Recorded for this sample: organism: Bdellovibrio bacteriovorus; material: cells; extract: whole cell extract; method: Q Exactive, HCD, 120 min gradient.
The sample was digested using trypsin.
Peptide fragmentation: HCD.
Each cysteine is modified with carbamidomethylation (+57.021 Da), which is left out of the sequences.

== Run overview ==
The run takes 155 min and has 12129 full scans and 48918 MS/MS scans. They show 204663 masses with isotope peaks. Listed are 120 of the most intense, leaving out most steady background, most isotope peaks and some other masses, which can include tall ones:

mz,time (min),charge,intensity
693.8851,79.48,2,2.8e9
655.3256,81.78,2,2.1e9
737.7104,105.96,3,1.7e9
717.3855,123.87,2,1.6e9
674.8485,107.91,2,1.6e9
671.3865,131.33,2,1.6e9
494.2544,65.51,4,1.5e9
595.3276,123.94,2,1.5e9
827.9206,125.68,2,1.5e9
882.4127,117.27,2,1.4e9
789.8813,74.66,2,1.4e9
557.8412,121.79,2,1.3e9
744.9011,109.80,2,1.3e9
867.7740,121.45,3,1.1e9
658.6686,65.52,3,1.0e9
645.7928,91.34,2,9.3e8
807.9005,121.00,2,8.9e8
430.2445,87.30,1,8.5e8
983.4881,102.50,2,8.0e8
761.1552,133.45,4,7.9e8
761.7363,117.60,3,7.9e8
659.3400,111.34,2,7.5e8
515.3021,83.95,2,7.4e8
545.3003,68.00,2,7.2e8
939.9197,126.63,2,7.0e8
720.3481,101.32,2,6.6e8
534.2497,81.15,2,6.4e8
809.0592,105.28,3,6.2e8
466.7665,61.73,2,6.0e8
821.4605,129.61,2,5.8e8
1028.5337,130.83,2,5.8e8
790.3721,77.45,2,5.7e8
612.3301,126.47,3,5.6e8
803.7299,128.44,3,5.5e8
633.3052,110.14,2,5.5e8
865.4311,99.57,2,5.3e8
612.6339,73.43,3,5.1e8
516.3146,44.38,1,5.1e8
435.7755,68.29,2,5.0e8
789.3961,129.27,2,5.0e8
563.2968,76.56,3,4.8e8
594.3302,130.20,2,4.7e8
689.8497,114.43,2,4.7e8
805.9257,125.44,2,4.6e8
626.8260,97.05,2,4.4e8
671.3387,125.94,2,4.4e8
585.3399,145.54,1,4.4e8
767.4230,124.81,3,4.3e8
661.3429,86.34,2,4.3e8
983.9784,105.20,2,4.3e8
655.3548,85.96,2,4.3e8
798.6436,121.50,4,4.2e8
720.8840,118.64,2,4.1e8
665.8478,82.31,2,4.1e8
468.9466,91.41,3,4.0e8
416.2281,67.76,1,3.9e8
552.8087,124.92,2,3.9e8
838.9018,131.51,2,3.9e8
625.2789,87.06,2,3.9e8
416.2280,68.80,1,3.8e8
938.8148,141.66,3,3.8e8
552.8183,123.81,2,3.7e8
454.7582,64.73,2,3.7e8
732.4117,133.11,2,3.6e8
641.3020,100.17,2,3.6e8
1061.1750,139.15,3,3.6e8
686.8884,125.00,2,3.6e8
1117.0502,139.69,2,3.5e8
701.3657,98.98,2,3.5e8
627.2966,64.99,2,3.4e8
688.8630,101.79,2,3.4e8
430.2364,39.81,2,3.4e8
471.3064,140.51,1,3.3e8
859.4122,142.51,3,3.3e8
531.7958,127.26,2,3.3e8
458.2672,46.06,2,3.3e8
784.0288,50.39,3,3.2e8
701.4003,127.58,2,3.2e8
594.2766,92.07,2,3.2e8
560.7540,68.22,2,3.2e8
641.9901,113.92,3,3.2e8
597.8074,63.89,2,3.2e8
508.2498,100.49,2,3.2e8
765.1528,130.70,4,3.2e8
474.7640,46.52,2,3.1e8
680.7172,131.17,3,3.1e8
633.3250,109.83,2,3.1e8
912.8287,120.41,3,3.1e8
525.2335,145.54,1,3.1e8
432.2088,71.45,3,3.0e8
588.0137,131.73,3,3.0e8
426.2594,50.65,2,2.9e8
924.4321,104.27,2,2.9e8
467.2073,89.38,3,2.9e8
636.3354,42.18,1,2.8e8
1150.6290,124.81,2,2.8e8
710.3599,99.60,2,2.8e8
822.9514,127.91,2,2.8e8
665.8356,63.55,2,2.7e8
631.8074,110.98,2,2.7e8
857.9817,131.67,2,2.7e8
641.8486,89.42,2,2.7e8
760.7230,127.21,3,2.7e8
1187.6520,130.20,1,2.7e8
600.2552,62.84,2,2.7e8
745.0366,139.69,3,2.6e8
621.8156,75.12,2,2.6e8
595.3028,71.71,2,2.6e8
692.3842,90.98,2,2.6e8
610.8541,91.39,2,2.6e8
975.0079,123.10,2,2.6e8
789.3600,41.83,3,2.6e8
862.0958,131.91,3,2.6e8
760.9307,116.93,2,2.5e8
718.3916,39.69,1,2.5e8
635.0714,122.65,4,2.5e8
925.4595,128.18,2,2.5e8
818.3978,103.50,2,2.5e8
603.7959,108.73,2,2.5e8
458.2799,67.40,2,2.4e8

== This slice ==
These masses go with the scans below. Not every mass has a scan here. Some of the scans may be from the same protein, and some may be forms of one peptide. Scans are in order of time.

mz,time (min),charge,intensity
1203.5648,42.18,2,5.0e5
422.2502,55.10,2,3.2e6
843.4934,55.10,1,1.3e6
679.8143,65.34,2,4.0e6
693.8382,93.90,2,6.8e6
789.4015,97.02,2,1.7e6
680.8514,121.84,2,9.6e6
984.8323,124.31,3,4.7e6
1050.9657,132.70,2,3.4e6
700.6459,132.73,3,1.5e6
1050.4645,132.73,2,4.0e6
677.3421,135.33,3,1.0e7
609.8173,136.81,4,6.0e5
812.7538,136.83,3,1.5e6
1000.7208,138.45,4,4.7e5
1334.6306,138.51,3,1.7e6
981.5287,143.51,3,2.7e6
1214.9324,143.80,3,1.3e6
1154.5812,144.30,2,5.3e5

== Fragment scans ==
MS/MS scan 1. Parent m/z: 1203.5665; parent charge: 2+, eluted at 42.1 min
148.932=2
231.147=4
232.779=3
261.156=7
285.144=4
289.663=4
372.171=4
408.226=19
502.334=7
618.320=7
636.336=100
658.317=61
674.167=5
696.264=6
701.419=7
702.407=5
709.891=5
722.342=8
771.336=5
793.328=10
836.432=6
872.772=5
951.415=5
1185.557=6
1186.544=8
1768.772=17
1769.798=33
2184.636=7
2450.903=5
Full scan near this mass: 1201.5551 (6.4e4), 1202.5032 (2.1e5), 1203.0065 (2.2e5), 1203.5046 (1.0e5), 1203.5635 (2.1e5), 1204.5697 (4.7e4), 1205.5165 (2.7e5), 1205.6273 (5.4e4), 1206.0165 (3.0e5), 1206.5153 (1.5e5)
Best hit: unidentified

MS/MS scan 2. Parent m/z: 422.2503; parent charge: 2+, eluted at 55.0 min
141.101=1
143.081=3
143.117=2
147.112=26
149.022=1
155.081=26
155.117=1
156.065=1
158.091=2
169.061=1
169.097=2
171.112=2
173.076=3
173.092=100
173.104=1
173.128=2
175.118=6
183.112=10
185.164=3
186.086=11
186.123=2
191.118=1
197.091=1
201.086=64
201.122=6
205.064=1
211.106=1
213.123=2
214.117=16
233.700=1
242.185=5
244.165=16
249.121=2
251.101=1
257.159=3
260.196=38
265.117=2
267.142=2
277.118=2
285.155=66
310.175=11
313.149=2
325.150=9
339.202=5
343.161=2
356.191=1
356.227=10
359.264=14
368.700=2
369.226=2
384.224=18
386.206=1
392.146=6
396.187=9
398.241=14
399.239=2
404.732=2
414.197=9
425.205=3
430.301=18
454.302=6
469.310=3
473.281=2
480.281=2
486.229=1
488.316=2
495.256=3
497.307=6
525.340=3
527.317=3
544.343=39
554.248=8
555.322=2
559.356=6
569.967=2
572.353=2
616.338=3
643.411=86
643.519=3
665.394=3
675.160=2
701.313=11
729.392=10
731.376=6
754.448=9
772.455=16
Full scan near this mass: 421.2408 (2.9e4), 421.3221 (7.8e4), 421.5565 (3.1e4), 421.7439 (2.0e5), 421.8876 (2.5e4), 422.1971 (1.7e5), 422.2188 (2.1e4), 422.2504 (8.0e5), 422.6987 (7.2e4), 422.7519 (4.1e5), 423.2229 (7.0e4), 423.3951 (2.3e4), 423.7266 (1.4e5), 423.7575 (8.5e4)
Best hit: AEVNAVLK
Assignment confidence: 0.99
From: MCP methyl chemotaxis protein (mcp, Q6MKA4)
Matched peaks: internal-AV-CO at 143.117; y1 at 147.112; internal-NA-CO at 158.091; internal-AV at 171.112; a2 at 173.092; internal-NA at 186.086; internal-VN-CO at 186.123; b2 at 201.086; internal-VN at 214.117; y2-H2O at 242.185; y2 at 260.196; internal-VNA at 285.155; internal-EVN-H2O at 325.150; internal-EVN at 343.161; y3 at 359.264; internal-VNAV at 384.224; b4-H2O at 396.187; internal-NAVL at 398.241; b4 at 414.197; y4 at 430.301; y5-NH3 at 527.317; y5 at 544.343; y6 at 643.411; y7-H2O at 754.448; y7 at 772.455

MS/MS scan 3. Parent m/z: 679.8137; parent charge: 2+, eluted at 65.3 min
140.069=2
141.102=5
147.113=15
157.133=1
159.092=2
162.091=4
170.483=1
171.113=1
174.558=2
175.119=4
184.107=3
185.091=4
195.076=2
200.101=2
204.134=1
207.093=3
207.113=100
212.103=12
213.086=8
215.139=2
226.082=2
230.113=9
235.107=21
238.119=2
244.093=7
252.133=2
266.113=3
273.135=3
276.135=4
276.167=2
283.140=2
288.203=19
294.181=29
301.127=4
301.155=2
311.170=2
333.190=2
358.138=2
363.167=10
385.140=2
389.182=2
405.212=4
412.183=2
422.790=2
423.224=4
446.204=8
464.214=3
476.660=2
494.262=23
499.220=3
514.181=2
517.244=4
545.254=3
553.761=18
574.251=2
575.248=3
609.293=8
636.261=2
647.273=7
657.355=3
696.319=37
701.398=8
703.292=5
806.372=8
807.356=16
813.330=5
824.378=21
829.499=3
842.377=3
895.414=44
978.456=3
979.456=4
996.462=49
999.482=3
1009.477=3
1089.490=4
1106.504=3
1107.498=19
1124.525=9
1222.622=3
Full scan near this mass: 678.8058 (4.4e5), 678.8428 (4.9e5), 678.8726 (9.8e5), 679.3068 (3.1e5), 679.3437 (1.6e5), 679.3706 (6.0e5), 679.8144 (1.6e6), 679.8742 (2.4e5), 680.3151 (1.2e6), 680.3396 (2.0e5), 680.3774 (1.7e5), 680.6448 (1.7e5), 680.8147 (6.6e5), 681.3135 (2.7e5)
Best hit: SFQTAQSDAEFK
Assignment confidence: 0.99
From: MCP methyl chemotaxis protein (mcp, Q6MKA4)
Matched peaks: y1 at 147.113; internal-AQ at 200.101; a2 at 207.113; internal-QT-H2O at 212.103; internal-QT at 230.113; b2 at 235.107; internal-FQ at 276.135; y2 at 294.181; b3 at 363.167; y3-H2O at 405.212; y3 at 423.224; b4-H2O at 446.204; b4 at 464.214; y4 at 494.262; b5-H2O at 517.244; y10-H2O 2+ at 553.761; y5 at 609.293; y6 at 696.319; y7-H2O at 806.372; y7-NH3 at 807.356; y7 at 824.378; y8 at 895.414; y9-H2O at 978.456; y9-H2O isotope at 979.456; y9 at 996.462; y10-H2O at 1106.504; y10-NH3 at 1107.498; y10 at 1124.525

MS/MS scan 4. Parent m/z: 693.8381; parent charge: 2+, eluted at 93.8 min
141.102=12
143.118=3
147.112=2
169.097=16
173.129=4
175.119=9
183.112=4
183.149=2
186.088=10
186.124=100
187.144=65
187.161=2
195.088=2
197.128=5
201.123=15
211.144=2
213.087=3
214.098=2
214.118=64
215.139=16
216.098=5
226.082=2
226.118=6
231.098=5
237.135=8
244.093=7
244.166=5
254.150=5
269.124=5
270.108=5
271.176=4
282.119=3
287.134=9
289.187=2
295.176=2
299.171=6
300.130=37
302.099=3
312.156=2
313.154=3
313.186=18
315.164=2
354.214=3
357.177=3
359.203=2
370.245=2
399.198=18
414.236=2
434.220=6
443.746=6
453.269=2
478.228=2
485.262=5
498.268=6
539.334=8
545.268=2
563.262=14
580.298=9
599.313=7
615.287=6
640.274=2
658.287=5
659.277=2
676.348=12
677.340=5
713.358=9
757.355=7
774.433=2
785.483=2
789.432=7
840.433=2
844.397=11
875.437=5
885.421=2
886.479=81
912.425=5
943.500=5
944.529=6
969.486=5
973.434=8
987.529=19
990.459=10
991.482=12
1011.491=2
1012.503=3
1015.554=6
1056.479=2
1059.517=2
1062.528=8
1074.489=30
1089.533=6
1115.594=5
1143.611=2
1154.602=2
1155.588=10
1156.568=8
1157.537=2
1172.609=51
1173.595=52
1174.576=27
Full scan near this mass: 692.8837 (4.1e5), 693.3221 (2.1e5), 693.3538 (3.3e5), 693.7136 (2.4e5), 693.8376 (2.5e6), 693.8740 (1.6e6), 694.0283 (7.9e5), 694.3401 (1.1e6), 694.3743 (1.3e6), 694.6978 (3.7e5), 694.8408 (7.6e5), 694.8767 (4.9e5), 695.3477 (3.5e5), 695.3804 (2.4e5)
Best hit: NVVTEMNTVVHGS
Assignment confidence: 0.99
From: MCP methyl chemotaxis protein (mcp, Q6MKA4)
Matched peaks: a2 at 186.124; b2 at 214.118; y3-H2O at 282.119; b3-H2O at 295.176; y3 at 300.130; b3 at 313.186; internal-NTV at 315.164; y7 2+ at 357.177; y4 at 399.198; b4 at 414.236; y5 at 498.268; y6 at 599.313; y7 at 713.358; y8 at 844.397; y9 at 973.434; y10-H2O at 1056.479; y10 at 1074.489
Likely interfering peptide: TIGQTPLIEMQR [z=2] - y1 at 175.119; b2 at 215.139; y3 at 434.220; y4 at 563.262; y5 at 676.348; y6 at 789.432; y7 at 886.479; y8 at 987.529; y9 at 1115.594; y10 at 1172.609

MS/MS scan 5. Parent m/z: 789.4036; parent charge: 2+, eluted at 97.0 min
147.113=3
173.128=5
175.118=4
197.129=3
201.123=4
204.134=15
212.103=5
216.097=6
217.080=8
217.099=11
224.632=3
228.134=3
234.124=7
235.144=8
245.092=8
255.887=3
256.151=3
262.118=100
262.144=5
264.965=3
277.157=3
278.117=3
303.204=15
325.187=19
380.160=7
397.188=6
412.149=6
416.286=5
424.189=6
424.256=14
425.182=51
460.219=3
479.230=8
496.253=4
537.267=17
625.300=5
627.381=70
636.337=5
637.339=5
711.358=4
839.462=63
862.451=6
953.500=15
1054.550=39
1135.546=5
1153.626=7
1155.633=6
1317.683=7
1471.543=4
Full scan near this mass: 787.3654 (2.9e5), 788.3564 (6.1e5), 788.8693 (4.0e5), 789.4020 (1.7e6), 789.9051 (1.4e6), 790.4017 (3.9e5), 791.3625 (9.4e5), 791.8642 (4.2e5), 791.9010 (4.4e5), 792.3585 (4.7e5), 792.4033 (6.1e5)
Best hit: FNYVTNPDPNLVGK
Assignment confidence: 0.99
From: MCP methyl chemotaxis protein (mcp, Q6MKA4)
Matched peaks: y1 at 147.113; internal-VT-CO at 173.128; internal-VT at 201.123; y2 at 204.134; internal-NP at 212.103; internal-TN at 216.097; internal-NL at 228.134; a2 at 234.124; b2-NH3 at 245.092; b2 at 262.118; y3 at 303.204; internal-PNL at 325.187; a3 at 397.188; y4 at 416.286; internal-PNLV at 424.256; b3 at 425.182; internal-PDPNL at 537.267; b5 at 625.300; y6 at 627.381; internal-PDPNLV at 636.337; y8 at 839.462; y9 at 953.500; y10 at 1054.550; y11 at 1153.626

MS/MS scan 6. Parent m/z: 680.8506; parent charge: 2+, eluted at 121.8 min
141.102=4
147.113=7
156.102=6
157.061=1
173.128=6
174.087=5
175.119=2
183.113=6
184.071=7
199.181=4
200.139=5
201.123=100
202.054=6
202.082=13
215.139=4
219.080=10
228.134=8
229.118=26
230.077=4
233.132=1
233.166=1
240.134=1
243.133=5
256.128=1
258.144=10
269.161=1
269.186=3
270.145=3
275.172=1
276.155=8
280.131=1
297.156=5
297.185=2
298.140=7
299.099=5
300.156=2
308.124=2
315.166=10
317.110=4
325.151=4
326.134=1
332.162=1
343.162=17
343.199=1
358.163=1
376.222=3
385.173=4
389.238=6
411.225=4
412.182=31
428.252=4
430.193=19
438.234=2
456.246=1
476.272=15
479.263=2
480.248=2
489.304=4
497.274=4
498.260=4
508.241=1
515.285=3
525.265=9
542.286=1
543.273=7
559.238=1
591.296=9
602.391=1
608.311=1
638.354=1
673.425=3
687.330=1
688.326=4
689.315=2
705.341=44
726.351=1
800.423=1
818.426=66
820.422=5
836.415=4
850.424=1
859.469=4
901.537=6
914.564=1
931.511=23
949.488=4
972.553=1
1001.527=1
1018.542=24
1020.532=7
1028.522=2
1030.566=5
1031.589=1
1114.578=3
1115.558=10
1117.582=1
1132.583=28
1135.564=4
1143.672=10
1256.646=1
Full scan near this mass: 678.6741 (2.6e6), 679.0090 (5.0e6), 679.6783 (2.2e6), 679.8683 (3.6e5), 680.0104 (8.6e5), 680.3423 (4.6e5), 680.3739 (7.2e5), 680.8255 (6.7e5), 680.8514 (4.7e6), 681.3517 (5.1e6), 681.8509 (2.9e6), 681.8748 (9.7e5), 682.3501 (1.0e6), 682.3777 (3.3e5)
Best hit: DINSLINDSIEK
Assignment confidence: 0.99
From: MCP methyl chemotaxis protein (mcp, Q6MKA4)
Matched peaks: y1 at 147.113; internal-NS-CO at 174.087; internal-NS-H2O at 184.071; internal-IN-CO at 200.139; a2 at 201.123; internal-NS at 202.082; internal-IE-CO at 215.139; internal-IN at 228.134; b2 at 229.118; internal-ND at 230.077; internal-IE at 243.133; y2-H2O at 258.144; y2 at 276.155; internal-NDS-H2O at 299.099; a3 at 315.166; internal-NDS at 317.110; b3-H2O at 325.151; b3-NH3 at 326.134; b3 at 343.162; y3 at 389.238; b4-H2O at 412.182; internal-INSL at 428.252; b4 at 430.193; internal-LIND at 456.246; y4 at 476.272; a5 at 515.285; b5-H2O at 525.265; b5 at 543.273; y5 at 591.296; b6-H2O at 638.354; y6-H2O at 687.330; y6 at 705.341; y7 at 818.426; y8 at 931.511; y9 at 1018.542; y10-H2O at 1114.578; y10-NH3 at 1115.558; y10 at 1132.583
Likely interfering peptide: AM[Oxidation]LEDIAILTGAK [z=2] - b2 at 219.080; y3 at 275.172; b3 at 332.162; y5 at 489.304; y6 at 602.391; y7 at 673.425; b6 at 689.315; y9 at 901.537

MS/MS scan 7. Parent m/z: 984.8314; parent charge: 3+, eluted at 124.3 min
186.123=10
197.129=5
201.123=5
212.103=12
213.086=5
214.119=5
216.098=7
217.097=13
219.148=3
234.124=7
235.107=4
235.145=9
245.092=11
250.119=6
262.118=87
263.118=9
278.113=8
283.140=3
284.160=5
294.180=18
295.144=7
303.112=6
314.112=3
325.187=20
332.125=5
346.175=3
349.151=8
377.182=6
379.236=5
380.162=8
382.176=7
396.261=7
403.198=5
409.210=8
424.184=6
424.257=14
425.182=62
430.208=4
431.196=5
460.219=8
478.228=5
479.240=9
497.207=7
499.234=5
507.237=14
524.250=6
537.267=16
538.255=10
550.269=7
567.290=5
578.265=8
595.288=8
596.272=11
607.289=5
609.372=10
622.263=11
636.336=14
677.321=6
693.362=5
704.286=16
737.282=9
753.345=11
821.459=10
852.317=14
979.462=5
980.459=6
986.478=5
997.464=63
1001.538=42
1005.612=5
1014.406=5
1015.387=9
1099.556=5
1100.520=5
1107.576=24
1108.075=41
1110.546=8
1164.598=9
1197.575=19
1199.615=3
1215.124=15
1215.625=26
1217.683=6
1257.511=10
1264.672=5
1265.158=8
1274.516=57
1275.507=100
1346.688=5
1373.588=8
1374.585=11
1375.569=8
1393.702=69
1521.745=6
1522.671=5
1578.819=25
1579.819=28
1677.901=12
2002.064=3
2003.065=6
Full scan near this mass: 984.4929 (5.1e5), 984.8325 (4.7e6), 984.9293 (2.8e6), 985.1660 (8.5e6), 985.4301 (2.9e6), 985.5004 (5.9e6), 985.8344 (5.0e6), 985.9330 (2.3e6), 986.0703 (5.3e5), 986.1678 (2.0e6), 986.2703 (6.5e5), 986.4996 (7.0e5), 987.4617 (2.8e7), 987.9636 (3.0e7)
Against scan 5, the neutral mass is about 1374.68 Da heavier. Shared peaks include that scan's b2 and b3. Shifted by that mass: that scan's y2 to 1578.819 (y14 here), y3 to 1677.901 (y15 here), y6 to 2002.064 (y18 here).
Best hit: FNYVTNPDPNLVGKPVSLPFSQEDFK
Assignment confidence: 0.99
From: MCP methyl chemotaxis protein (mcp, Q6MKA4)
Matched peaks: internal-GK at 186.123; internal-PV at 197.129; internal-VT at 201.123; internal-NP at 212.103; internal-PD at 213.086; internal-TN at 216.098; internal-FS-H2O at 217.097; a2 at 234.124; internal-FS at 235.107; b2-NH3 at 245.092; internal-NY-CO at 250.119; b2 at 262.118; internal-NY at 278.113; internal-PVS at 284.160; y2 at 294.180; internal-PNL at 325.187; internal-NYV at 377.182; y3 at 409.210; internal-NPDP at 424.184; internal-PNLV at 424.257; b3 at 425.182; internal-PFSQ at 460.219; internal-NYVT at 478.228; y8 2+ at 499.234; b4 at 524.250; internal-PDPNL at 537.267; y4 at 538.255; b5-H2O at 607.289; internal-PNLVGK at 609.372; internal-PDPNLV at 636.336; internal-PFSQED at 704.286; y6 at 753.345; y8-H2O at 979.462; y8-H2O isotope at 980.459; y8 at 997.464; y18 2+ at 1001.538; y20 2+ at 1107.576; y20 2+ isotope at 1108.075; y9 at 1110.546; y21 2+ at 1164.598; y10 at 1197.575; b22-NH3 2+ at 1199.615; y22 2+ at 1215.124; y22 2+ isotope at 1215.625; y23 2+ at 1264.672; y12 at 1393.702; y14 at 1578.819; y14 isotope at 1579.819; y15 at 1677.901; y18 at 2002.064; y18 isotope at 2003.065

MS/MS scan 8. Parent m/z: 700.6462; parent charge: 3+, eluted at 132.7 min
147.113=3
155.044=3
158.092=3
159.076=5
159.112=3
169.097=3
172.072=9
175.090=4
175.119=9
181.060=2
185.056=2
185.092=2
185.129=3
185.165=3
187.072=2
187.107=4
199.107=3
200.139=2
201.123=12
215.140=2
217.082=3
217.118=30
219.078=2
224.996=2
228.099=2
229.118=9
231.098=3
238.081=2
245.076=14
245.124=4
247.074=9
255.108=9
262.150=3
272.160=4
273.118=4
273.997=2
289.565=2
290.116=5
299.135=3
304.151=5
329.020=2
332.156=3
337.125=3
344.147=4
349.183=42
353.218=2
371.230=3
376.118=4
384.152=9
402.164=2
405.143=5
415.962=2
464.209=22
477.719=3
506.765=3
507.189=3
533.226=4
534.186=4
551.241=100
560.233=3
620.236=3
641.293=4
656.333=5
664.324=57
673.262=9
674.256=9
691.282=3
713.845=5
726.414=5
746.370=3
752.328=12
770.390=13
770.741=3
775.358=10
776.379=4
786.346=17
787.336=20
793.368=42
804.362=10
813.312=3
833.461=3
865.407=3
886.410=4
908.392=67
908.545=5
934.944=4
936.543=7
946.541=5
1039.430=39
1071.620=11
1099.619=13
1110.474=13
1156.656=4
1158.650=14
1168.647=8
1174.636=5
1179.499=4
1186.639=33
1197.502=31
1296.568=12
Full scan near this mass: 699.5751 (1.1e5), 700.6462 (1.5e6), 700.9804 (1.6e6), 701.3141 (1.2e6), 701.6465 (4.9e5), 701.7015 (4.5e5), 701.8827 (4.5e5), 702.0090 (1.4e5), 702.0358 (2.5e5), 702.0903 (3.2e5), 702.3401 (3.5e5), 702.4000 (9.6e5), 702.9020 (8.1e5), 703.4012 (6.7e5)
Best hit: GNTEMSALVSAMDEISDSSR
Assignment confidence: 0.99
From: MCP methyl chemotaxis protein (mcp, Q6MKA4)
Matched peaks: b2-NH3 at 155.044; y1-NH3 at 158.092; internal-SA at 159.076; internal-VS-CO at 159.112; internal-VS-H2O at 169.097; b2 at 172.072; y1 at 175.119; internal-AL at 185.129; internal-VS at 187.107; internal-IS at 201.123; internal-DE-CO at 217.082; internal-MS at 219.078; internal-TE at 231.098; internal-DE at 245.076; a3 at 245.124; internal-MD at 247.074; b3-H2O at 255.108; y2 at 262.150; internal-SAL at 272.160; b3 at 273.118; internal-MSA at 290.116; y3-NH3 at 332.156; y3 at 349.183; internal-SALV at 371.230; internal-MDE at 376.118; b4-H2O at 384.152; b4 at 402.164; internal-SAMD at 405.143; y4 at 464.209; y5-H2O at 533.226; y5 at 551.241; b6 at 620.236; y6 at 664.324; b7-H2O at 673.262; y7-H2O at 775.358; b8-H2O at 786.346; b8-NH3 at 787.336; y7 at 793.368; b8 at 804.362; y8 at 908.392; y9 at 1039.430; y10 at 1110.474; y11-H2O at 1179.499; y11 at 1197.502; y12 at 1296.568

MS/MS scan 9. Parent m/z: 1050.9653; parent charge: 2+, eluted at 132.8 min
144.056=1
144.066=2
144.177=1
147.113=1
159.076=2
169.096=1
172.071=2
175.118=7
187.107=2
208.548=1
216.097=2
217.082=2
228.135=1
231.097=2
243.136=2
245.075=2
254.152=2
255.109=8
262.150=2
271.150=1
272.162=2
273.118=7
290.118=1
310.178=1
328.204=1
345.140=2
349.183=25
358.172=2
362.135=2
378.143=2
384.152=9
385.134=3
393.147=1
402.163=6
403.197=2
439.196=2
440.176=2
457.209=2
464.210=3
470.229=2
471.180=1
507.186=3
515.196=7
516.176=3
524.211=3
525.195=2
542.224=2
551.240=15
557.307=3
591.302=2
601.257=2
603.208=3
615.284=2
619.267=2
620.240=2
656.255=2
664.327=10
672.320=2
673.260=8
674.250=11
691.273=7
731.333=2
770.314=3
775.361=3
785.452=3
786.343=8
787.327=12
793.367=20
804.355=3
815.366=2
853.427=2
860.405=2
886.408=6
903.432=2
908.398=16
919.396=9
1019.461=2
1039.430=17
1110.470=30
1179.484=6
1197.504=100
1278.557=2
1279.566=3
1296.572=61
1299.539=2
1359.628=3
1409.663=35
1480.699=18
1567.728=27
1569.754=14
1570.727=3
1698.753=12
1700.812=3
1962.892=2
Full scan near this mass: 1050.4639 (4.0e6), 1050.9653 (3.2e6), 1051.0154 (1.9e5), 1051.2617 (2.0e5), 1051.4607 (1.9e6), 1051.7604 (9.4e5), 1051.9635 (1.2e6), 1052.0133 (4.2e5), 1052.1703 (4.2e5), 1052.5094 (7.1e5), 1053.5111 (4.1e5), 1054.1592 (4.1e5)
Best hit: GNTEMSALVSAMDEISDSSR at M+1
Assignment confidence: 0.99
From: MCP methyl chemotaxis protein (mcp, Q6MKA4)
Matched peaks: internal-SA at 159.076; internal-VS-H2O at 169.096; b2 at 172.071; y1 at 175.118; internal-VS at 187.107; internal-NT at 216.097; internal-DE-CO at 217.082; internal-TE at 231.097; internal-EI at 243.136; internal-DE at 245.075; internal-SAL-H2O at 254.152; b3-H2O at 255.109; y2 at 262.150; internal-SAL at 272.162; b3 at 273.118; internal-MSA at 290.118; internal-NTE at 345.140; y3 at 349.183; internal-TEM at 362.135; b4-H2O at 384.152; b4-NH3 at 385.134; b4 at 402.163; y4 at 464.210; b5-H2O at 515.196; b5-NH3 at 516.176; y5 at 551.240; b6-NH3 at 603.208; b6 at 620.240; y6 at 664.327; b7-H2O at 673.260; b7-NH3 at 674.250; b7 at 691.273; y7-H2O at 775.361; b8-H2O at 786.343; b8-NH3 at 787.327; y7 at 793.367; b8 at 804.355; b9-NH3 at 886.408; b9 at 903.432; y8 at 908.398; y9 at 1039.430; y10 at 1110.470; y11-H2O at 1179.484; y11 at 1197.504; y12-H2O at 1278.557; y12-NH3 at 1279.566; y12 at 1296.572; y13 at 1409.663; y14 at 1480.699; y15 at 1567.728; y16 at 1698.753

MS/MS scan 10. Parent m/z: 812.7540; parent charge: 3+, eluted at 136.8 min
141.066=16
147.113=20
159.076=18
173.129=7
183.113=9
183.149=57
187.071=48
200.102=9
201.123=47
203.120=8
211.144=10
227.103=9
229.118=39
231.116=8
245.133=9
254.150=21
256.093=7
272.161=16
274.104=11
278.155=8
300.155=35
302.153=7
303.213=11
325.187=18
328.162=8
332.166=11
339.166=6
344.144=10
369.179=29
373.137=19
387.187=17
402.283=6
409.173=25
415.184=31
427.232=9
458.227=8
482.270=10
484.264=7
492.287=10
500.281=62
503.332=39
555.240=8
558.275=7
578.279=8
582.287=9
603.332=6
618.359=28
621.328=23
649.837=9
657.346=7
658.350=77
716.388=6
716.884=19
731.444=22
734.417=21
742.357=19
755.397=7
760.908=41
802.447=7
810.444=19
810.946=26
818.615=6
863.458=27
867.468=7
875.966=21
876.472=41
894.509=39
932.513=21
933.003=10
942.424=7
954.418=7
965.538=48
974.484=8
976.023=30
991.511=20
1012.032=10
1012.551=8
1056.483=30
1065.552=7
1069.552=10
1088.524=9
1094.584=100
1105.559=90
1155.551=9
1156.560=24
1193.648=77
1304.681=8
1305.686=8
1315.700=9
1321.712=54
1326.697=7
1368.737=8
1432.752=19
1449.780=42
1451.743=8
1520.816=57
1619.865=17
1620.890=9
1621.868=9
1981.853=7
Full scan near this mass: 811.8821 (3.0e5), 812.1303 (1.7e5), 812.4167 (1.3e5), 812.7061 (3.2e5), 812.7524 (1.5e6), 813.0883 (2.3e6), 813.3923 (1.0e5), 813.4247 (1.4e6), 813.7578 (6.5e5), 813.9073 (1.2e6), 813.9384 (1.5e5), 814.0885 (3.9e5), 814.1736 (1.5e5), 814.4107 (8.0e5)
Best hit: ADLDASLMVAQQVEAYLDTVRK
Assignment confidence: 0.99
From: MCP methyl chemotaxis protein (mcp, Q6MKA4)
Matched peaks: y1 at 147.113; a2 at 159.076; internal-SL-CO at 173.129; internal-SL-H2O at 183.113; b2 at 187.071; internal-AQ at 200.102; internal-SL at 201.123; internal-MV-CO at 203.120; internal-DL at 229.118; internal-MV at 231.116; internal-LM at 245.133; internal-DAS-H2O at 256.093; a3 at 272.161; internal-DAS at 274.104; b3 at 300.155; internal-MVA at 302.153; y2 at 303.213; internal-AQQ at 328.162; internal-SLM at 332.166; internal-DLD at 344.144; a4 at 387.187; y3 at 402.283; b4 at 415.184; internal-VAQQ at 427.232; y4 at 503.332; b6-H2O at 555.240; y5 at 618.359; y12-H2O 2+ at 716.388; y12-NH3 2+ at 716.884; y6 at 731.444; y13 2+ at 760.908; y14 2+ at 810.444; y14 2+ isotope at 810.946; y15 2+ at 875.966; y15 2+ isotope at 876.472; y7 at 894.509; y16 2+ at 932.513; y8 at 965.538; y17 2+ at 976.023; y9 at 1094.584; y10 at 1193.648; y11-NH3 at 1304.681; y11-NH3 isotope at 1305.686; y11 at 1321.712; y12-NH3 at 1432.752; y12 at 1449.780; y13 at 1520.816; y14 at 1619.865

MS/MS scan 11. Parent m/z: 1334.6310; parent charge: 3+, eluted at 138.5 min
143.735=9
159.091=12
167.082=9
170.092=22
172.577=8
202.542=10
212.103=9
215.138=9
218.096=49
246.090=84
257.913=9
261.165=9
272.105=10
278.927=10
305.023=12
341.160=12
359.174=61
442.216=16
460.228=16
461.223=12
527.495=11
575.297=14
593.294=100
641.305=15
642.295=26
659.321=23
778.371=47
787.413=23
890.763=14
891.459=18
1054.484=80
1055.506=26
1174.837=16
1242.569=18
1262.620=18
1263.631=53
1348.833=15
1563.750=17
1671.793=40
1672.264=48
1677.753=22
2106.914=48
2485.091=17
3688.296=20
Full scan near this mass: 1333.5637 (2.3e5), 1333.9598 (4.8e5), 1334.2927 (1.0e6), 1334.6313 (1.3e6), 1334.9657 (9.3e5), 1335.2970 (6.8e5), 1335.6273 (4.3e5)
Best hit: NMLTQAPSVFGLWATFEPN[Deamidated]AFDGQDAHYLGQPGYEK at M+1
Assignment confidence: 0.80
Not ruled out: NMLTQAPSVFGLWATFEPNAFDGQDAHYLGQPGYEK at M+2 (0.10)
The 1 Da shift has two readings: isotope or deamidation.
From: MCP methyl chemotaxis protein (mcp, Q6MKA4)
Matched peaks, taking the likeliest candidate: immonium W at 159.091; internal-LT at 215.138; a2 at 218.096; b2 at 246.090; b3-H2O at 341.160; b3 at 359.174; b4-H2O at 442.216; b4 at 460.228; y5 at 593.294; b6-H2O at 641.305; b6-NH3 at 642.295; b6 at 659.321; y7 at 778.371; y8 at 891.459; y19 2+ at 1054.484; y11 at 1262.620; y11 isotope at 1263.631; y30 2+ at 1671.793; y15 at 1677.753; y22 at 2485.091

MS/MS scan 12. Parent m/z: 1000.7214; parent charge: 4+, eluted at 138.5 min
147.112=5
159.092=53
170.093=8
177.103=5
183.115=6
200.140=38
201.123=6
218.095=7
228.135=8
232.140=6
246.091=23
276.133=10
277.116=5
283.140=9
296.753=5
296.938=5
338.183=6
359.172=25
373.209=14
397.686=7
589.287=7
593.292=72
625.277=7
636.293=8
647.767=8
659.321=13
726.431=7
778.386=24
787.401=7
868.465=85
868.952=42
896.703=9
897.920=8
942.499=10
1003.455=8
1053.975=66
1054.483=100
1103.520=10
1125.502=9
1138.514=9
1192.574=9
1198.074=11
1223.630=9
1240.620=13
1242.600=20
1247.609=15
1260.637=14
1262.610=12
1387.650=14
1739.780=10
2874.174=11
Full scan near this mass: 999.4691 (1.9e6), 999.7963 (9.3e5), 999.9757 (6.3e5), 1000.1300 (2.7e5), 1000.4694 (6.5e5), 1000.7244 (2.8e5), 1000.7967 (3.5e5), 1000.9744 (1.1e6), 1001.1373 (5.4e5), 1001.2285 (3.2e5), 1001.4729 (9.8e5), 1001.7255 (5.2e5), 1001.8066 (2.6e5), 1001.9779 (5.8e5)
Best hit: NMLTQAPSVFGLWATFEPNAFDGQDAHYLGQPGYEK
Assignment confidence: 0.60
Not ruled out: other (0.40)
From: MCP methyl chemotaxis protein (mcp, Q6MKA4), if the peptide is right
Matched peaks: y1 at 147.112; immonium W at 159.092; a2 at 218.095; b2 at 246.091; internal-PNA at 283.140; b3 at 359.172; y5 at 593.292; b6 at 659.321; y7 at 778.386; y19 2+ at 1053.975; y19 2+ isotope at 1054.483; b12-NH3 at 1242.600; y11 at 1262.610

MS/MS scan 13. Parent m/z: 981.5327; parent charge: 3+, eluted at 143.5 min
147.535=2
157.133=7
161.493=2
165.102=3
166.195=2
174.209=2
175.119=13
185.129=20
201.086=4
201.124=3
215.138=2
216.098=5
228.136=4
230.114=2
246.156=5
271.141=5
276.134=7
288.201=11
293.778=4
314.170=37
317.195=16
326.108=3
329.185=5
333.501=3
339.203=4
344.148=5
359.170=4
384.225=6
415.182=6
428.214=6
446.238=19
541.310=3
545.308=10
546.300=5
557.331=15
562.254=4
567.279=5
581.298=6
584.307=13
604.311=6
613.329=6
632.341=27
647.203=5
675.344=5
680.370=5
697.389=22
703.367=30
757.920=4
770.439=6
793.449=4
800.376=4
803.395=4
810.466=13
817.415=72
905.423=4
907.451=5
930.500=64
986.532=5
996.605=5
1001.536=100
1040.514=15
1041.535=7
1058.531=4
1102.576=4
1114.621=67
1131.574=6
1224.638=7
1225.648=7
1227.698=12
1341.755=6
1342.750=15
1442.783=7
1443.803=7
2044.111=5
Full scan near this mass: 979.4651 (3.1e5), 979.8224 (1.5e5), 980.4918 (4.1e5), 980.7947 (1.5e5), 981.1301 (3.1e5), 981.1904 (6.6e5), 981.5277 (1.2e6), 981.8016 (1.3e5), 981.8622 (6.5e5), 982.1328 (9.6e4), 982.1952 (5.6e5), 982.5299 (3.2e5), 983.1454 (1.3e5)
Best hit: IAEINGVIDDLAFQTNLLALNASVEAAR at M+1
Assignment confidence: 0.90
From: MCP methyl chemotaxis protein (mcp, Q6MKA4)
Matched peaks: a2 at 157.133; y1 at 175.119; b2 at 185.129; internal-AE at 201.086; internal-TN at 216.098; internal-IN at 228.136; internal-QT at 230.114; y2 at 246.156; internal-NGV at 271.141; internal-FQ at 276.134; b3 at 314.170; y3 at 317.195; internal-IDD at 344.148; internal-INGV at 384.225; internal-DDLA at 415.182; internal-AEIN at 428.214; y4 at 446.238; y5 at 545.308; b6-NH3 at 581.298; y6 at 632.341; b7-NH3 at 680.370; b7 at 697.389; y7 at 703.367; b8-NH3 at 793.449; y8-NH3 at 800.376; b8 at 810.466; y8 at 817.415; y9 at 930.500; y10 at 1001.536; b10 at 1040.514; y11 at 1114.621; b12 at 1224.638; b12 isotope at 1225.648; y12 at 1227.698; y13 at 1341.755; y13 isotope at 1342.750; y14 at 1442.783

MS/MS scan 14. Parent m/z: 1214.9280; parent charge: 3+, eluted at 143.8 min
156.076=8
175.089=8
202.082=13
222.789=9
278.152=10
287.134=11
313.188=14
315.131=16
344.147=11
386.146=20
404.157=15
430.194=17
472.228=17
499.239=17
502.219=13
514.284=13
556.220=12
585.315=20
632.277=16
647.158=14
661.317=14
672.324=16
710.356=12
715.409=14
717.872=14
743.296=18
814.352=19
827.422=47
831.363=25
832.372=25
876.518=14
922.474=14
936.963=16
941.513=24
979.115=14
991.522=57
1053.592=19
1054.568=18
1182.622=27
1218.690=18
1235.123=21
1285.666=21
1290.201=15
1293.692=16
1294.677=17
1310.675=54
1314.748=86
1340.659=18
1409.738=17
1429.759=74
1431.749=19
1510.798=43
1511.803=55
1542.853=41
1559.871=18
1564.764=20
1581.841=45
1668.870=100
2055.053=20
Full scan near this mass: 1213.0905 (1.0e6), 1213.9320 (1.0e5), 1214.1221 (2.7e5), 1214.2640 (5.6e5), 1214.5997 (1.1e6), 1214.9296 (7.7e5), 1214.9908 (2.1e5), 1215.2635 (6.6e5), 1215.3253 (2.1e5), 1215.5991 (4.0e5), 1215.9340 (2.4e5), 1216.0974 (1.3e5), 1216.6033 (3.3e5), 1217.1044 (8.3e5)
Best hit: AM[Oxidation]NSLDQAIQTNAASAEEISATVQEILNQAHVMK
Assignment confidence: 0.90
From: MCP methyl chemotaxis protein (mcp, Q6MKA4)
Matched peaks: y2 at 278.152; internal-TNA at 287.134; internal-QAI at 313.188; internal-DQA at 315.131; internal-NSLD at 430.194; y4 at 514.284; y5 at 585.315; y7 at 827.422; y9 at 1053.592; y10 at 1182.622; y11 at 1310.675; y12 at 1409.738; y13 at 1510.798; y13 isotope at 1511.803; y14 at 1581.841; y15 at 1668.870

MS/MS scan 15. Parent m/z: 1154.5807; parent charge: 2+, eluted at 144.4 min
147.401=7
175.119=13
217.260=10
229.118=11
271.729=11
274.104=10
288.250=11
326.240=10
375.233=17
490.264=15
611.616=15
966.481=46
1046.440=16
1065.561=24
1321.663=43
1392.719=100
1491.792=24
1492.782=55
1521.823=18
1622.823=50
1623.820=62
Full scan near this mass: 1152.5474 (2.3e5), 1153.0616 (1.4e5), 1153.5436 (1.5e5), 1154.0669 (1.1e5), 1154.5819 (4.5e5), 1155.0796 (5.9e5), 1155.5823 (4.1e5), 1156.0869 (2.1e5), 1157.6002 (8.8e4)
Compared with scan 10, the neutral mass is about 128.09 Da lighter. Moved by the same mass: scan 10's y2 to 175.119 (y1 here), y4 to 375.233 (y3 here), y5 to 490.264 (y4 here), y9 to 966.481 (y8 here), y10 to 1065.561 (y9 here).
Best hit: ADLDASLMVAQQVEAYLDTVR
Assignment confidence: 0.90
From: MCP methyl chemotaxis protein (mcp, Q6MKA4)
Matched peaks: y1 at 175.119; internal-DL at 229.118; internal-DAS at 274.104; y3 at 375.233; y4 at 490.264; y8 at 966.481; y9 at 1065.561; y11 at 1321.663; y12 at 1392.719; y13 at 1491.792; y14 at 1622.823; y14 isotope at 1623.820

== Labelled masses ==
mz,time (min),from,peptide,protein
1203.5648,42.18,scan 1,not assigned,-
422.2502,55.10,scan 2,AEVNAVLK,mcp
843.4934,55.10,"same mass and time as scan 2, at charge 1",AEVNAVLK,mcp
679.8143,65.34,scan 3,SFQTAQSDAEFK,mcp
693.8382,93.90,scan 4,NVVTEMNTVVHGS,mcp
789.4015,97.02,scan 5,FNYVTNPDPNLVGK,mcp
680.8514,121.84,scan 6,DINSLINDSIEK,mcp
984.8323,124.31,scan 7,FNYVTNPDPNLVGKPVSLPFSQEDFK,mcp
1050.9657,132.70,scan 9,GNTEMSALVSAMDEISDSSR at M+1,mcp
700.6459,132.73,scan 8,GNTEMSALVSAMDEISDSSR,mcp
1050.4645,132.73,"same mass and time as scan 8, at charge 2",GNTEMSALVSAMDEISDSSR,mcp
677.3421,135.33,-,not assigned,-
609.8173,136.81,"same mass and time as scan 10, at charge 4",ADLDASLMVAQQVEAYLDTVRK,mcp
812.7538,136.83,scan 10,ADLDASLMVAQQVEAYLDTVRK,mcp
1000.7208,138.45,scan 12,NMLTQAPSVFGLWATFEPNAFDGQDAHYLGQPGYEK (uncertain),"mcp, if the peptide is right"
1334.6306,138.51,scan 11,NMLTQAPSVFGLWATFEPN[Deamidated]AFDGQDAHYLGQPGYEK at M+1 (uncertain),mcp
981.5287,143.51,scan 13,IAEINGVIDDLAFQTNLLALNASVEAAR at M+1,mcp
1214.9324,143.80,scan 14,AM[Oxidation]NSLDQAIQTNAASAEEISATVQEILNQAHVMK,mcp
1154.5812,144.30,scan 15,ADLDASLMVAQQVEAYLDTVR,mcp

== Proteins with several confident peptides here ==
- Scans 2, 3, 4, 5, 6, 7, 8, 9, 10, 11, 13, 14 and 15: 12 peptides of MCP methyl chemotaxis protein (mcp, Q6MKA4). These scans cover residues 34-45, 59-80, 87-130, 234-259, 422-441, 443-470, 498-509 and 558-604 of its 604 residues. Scan 12 may belong here too.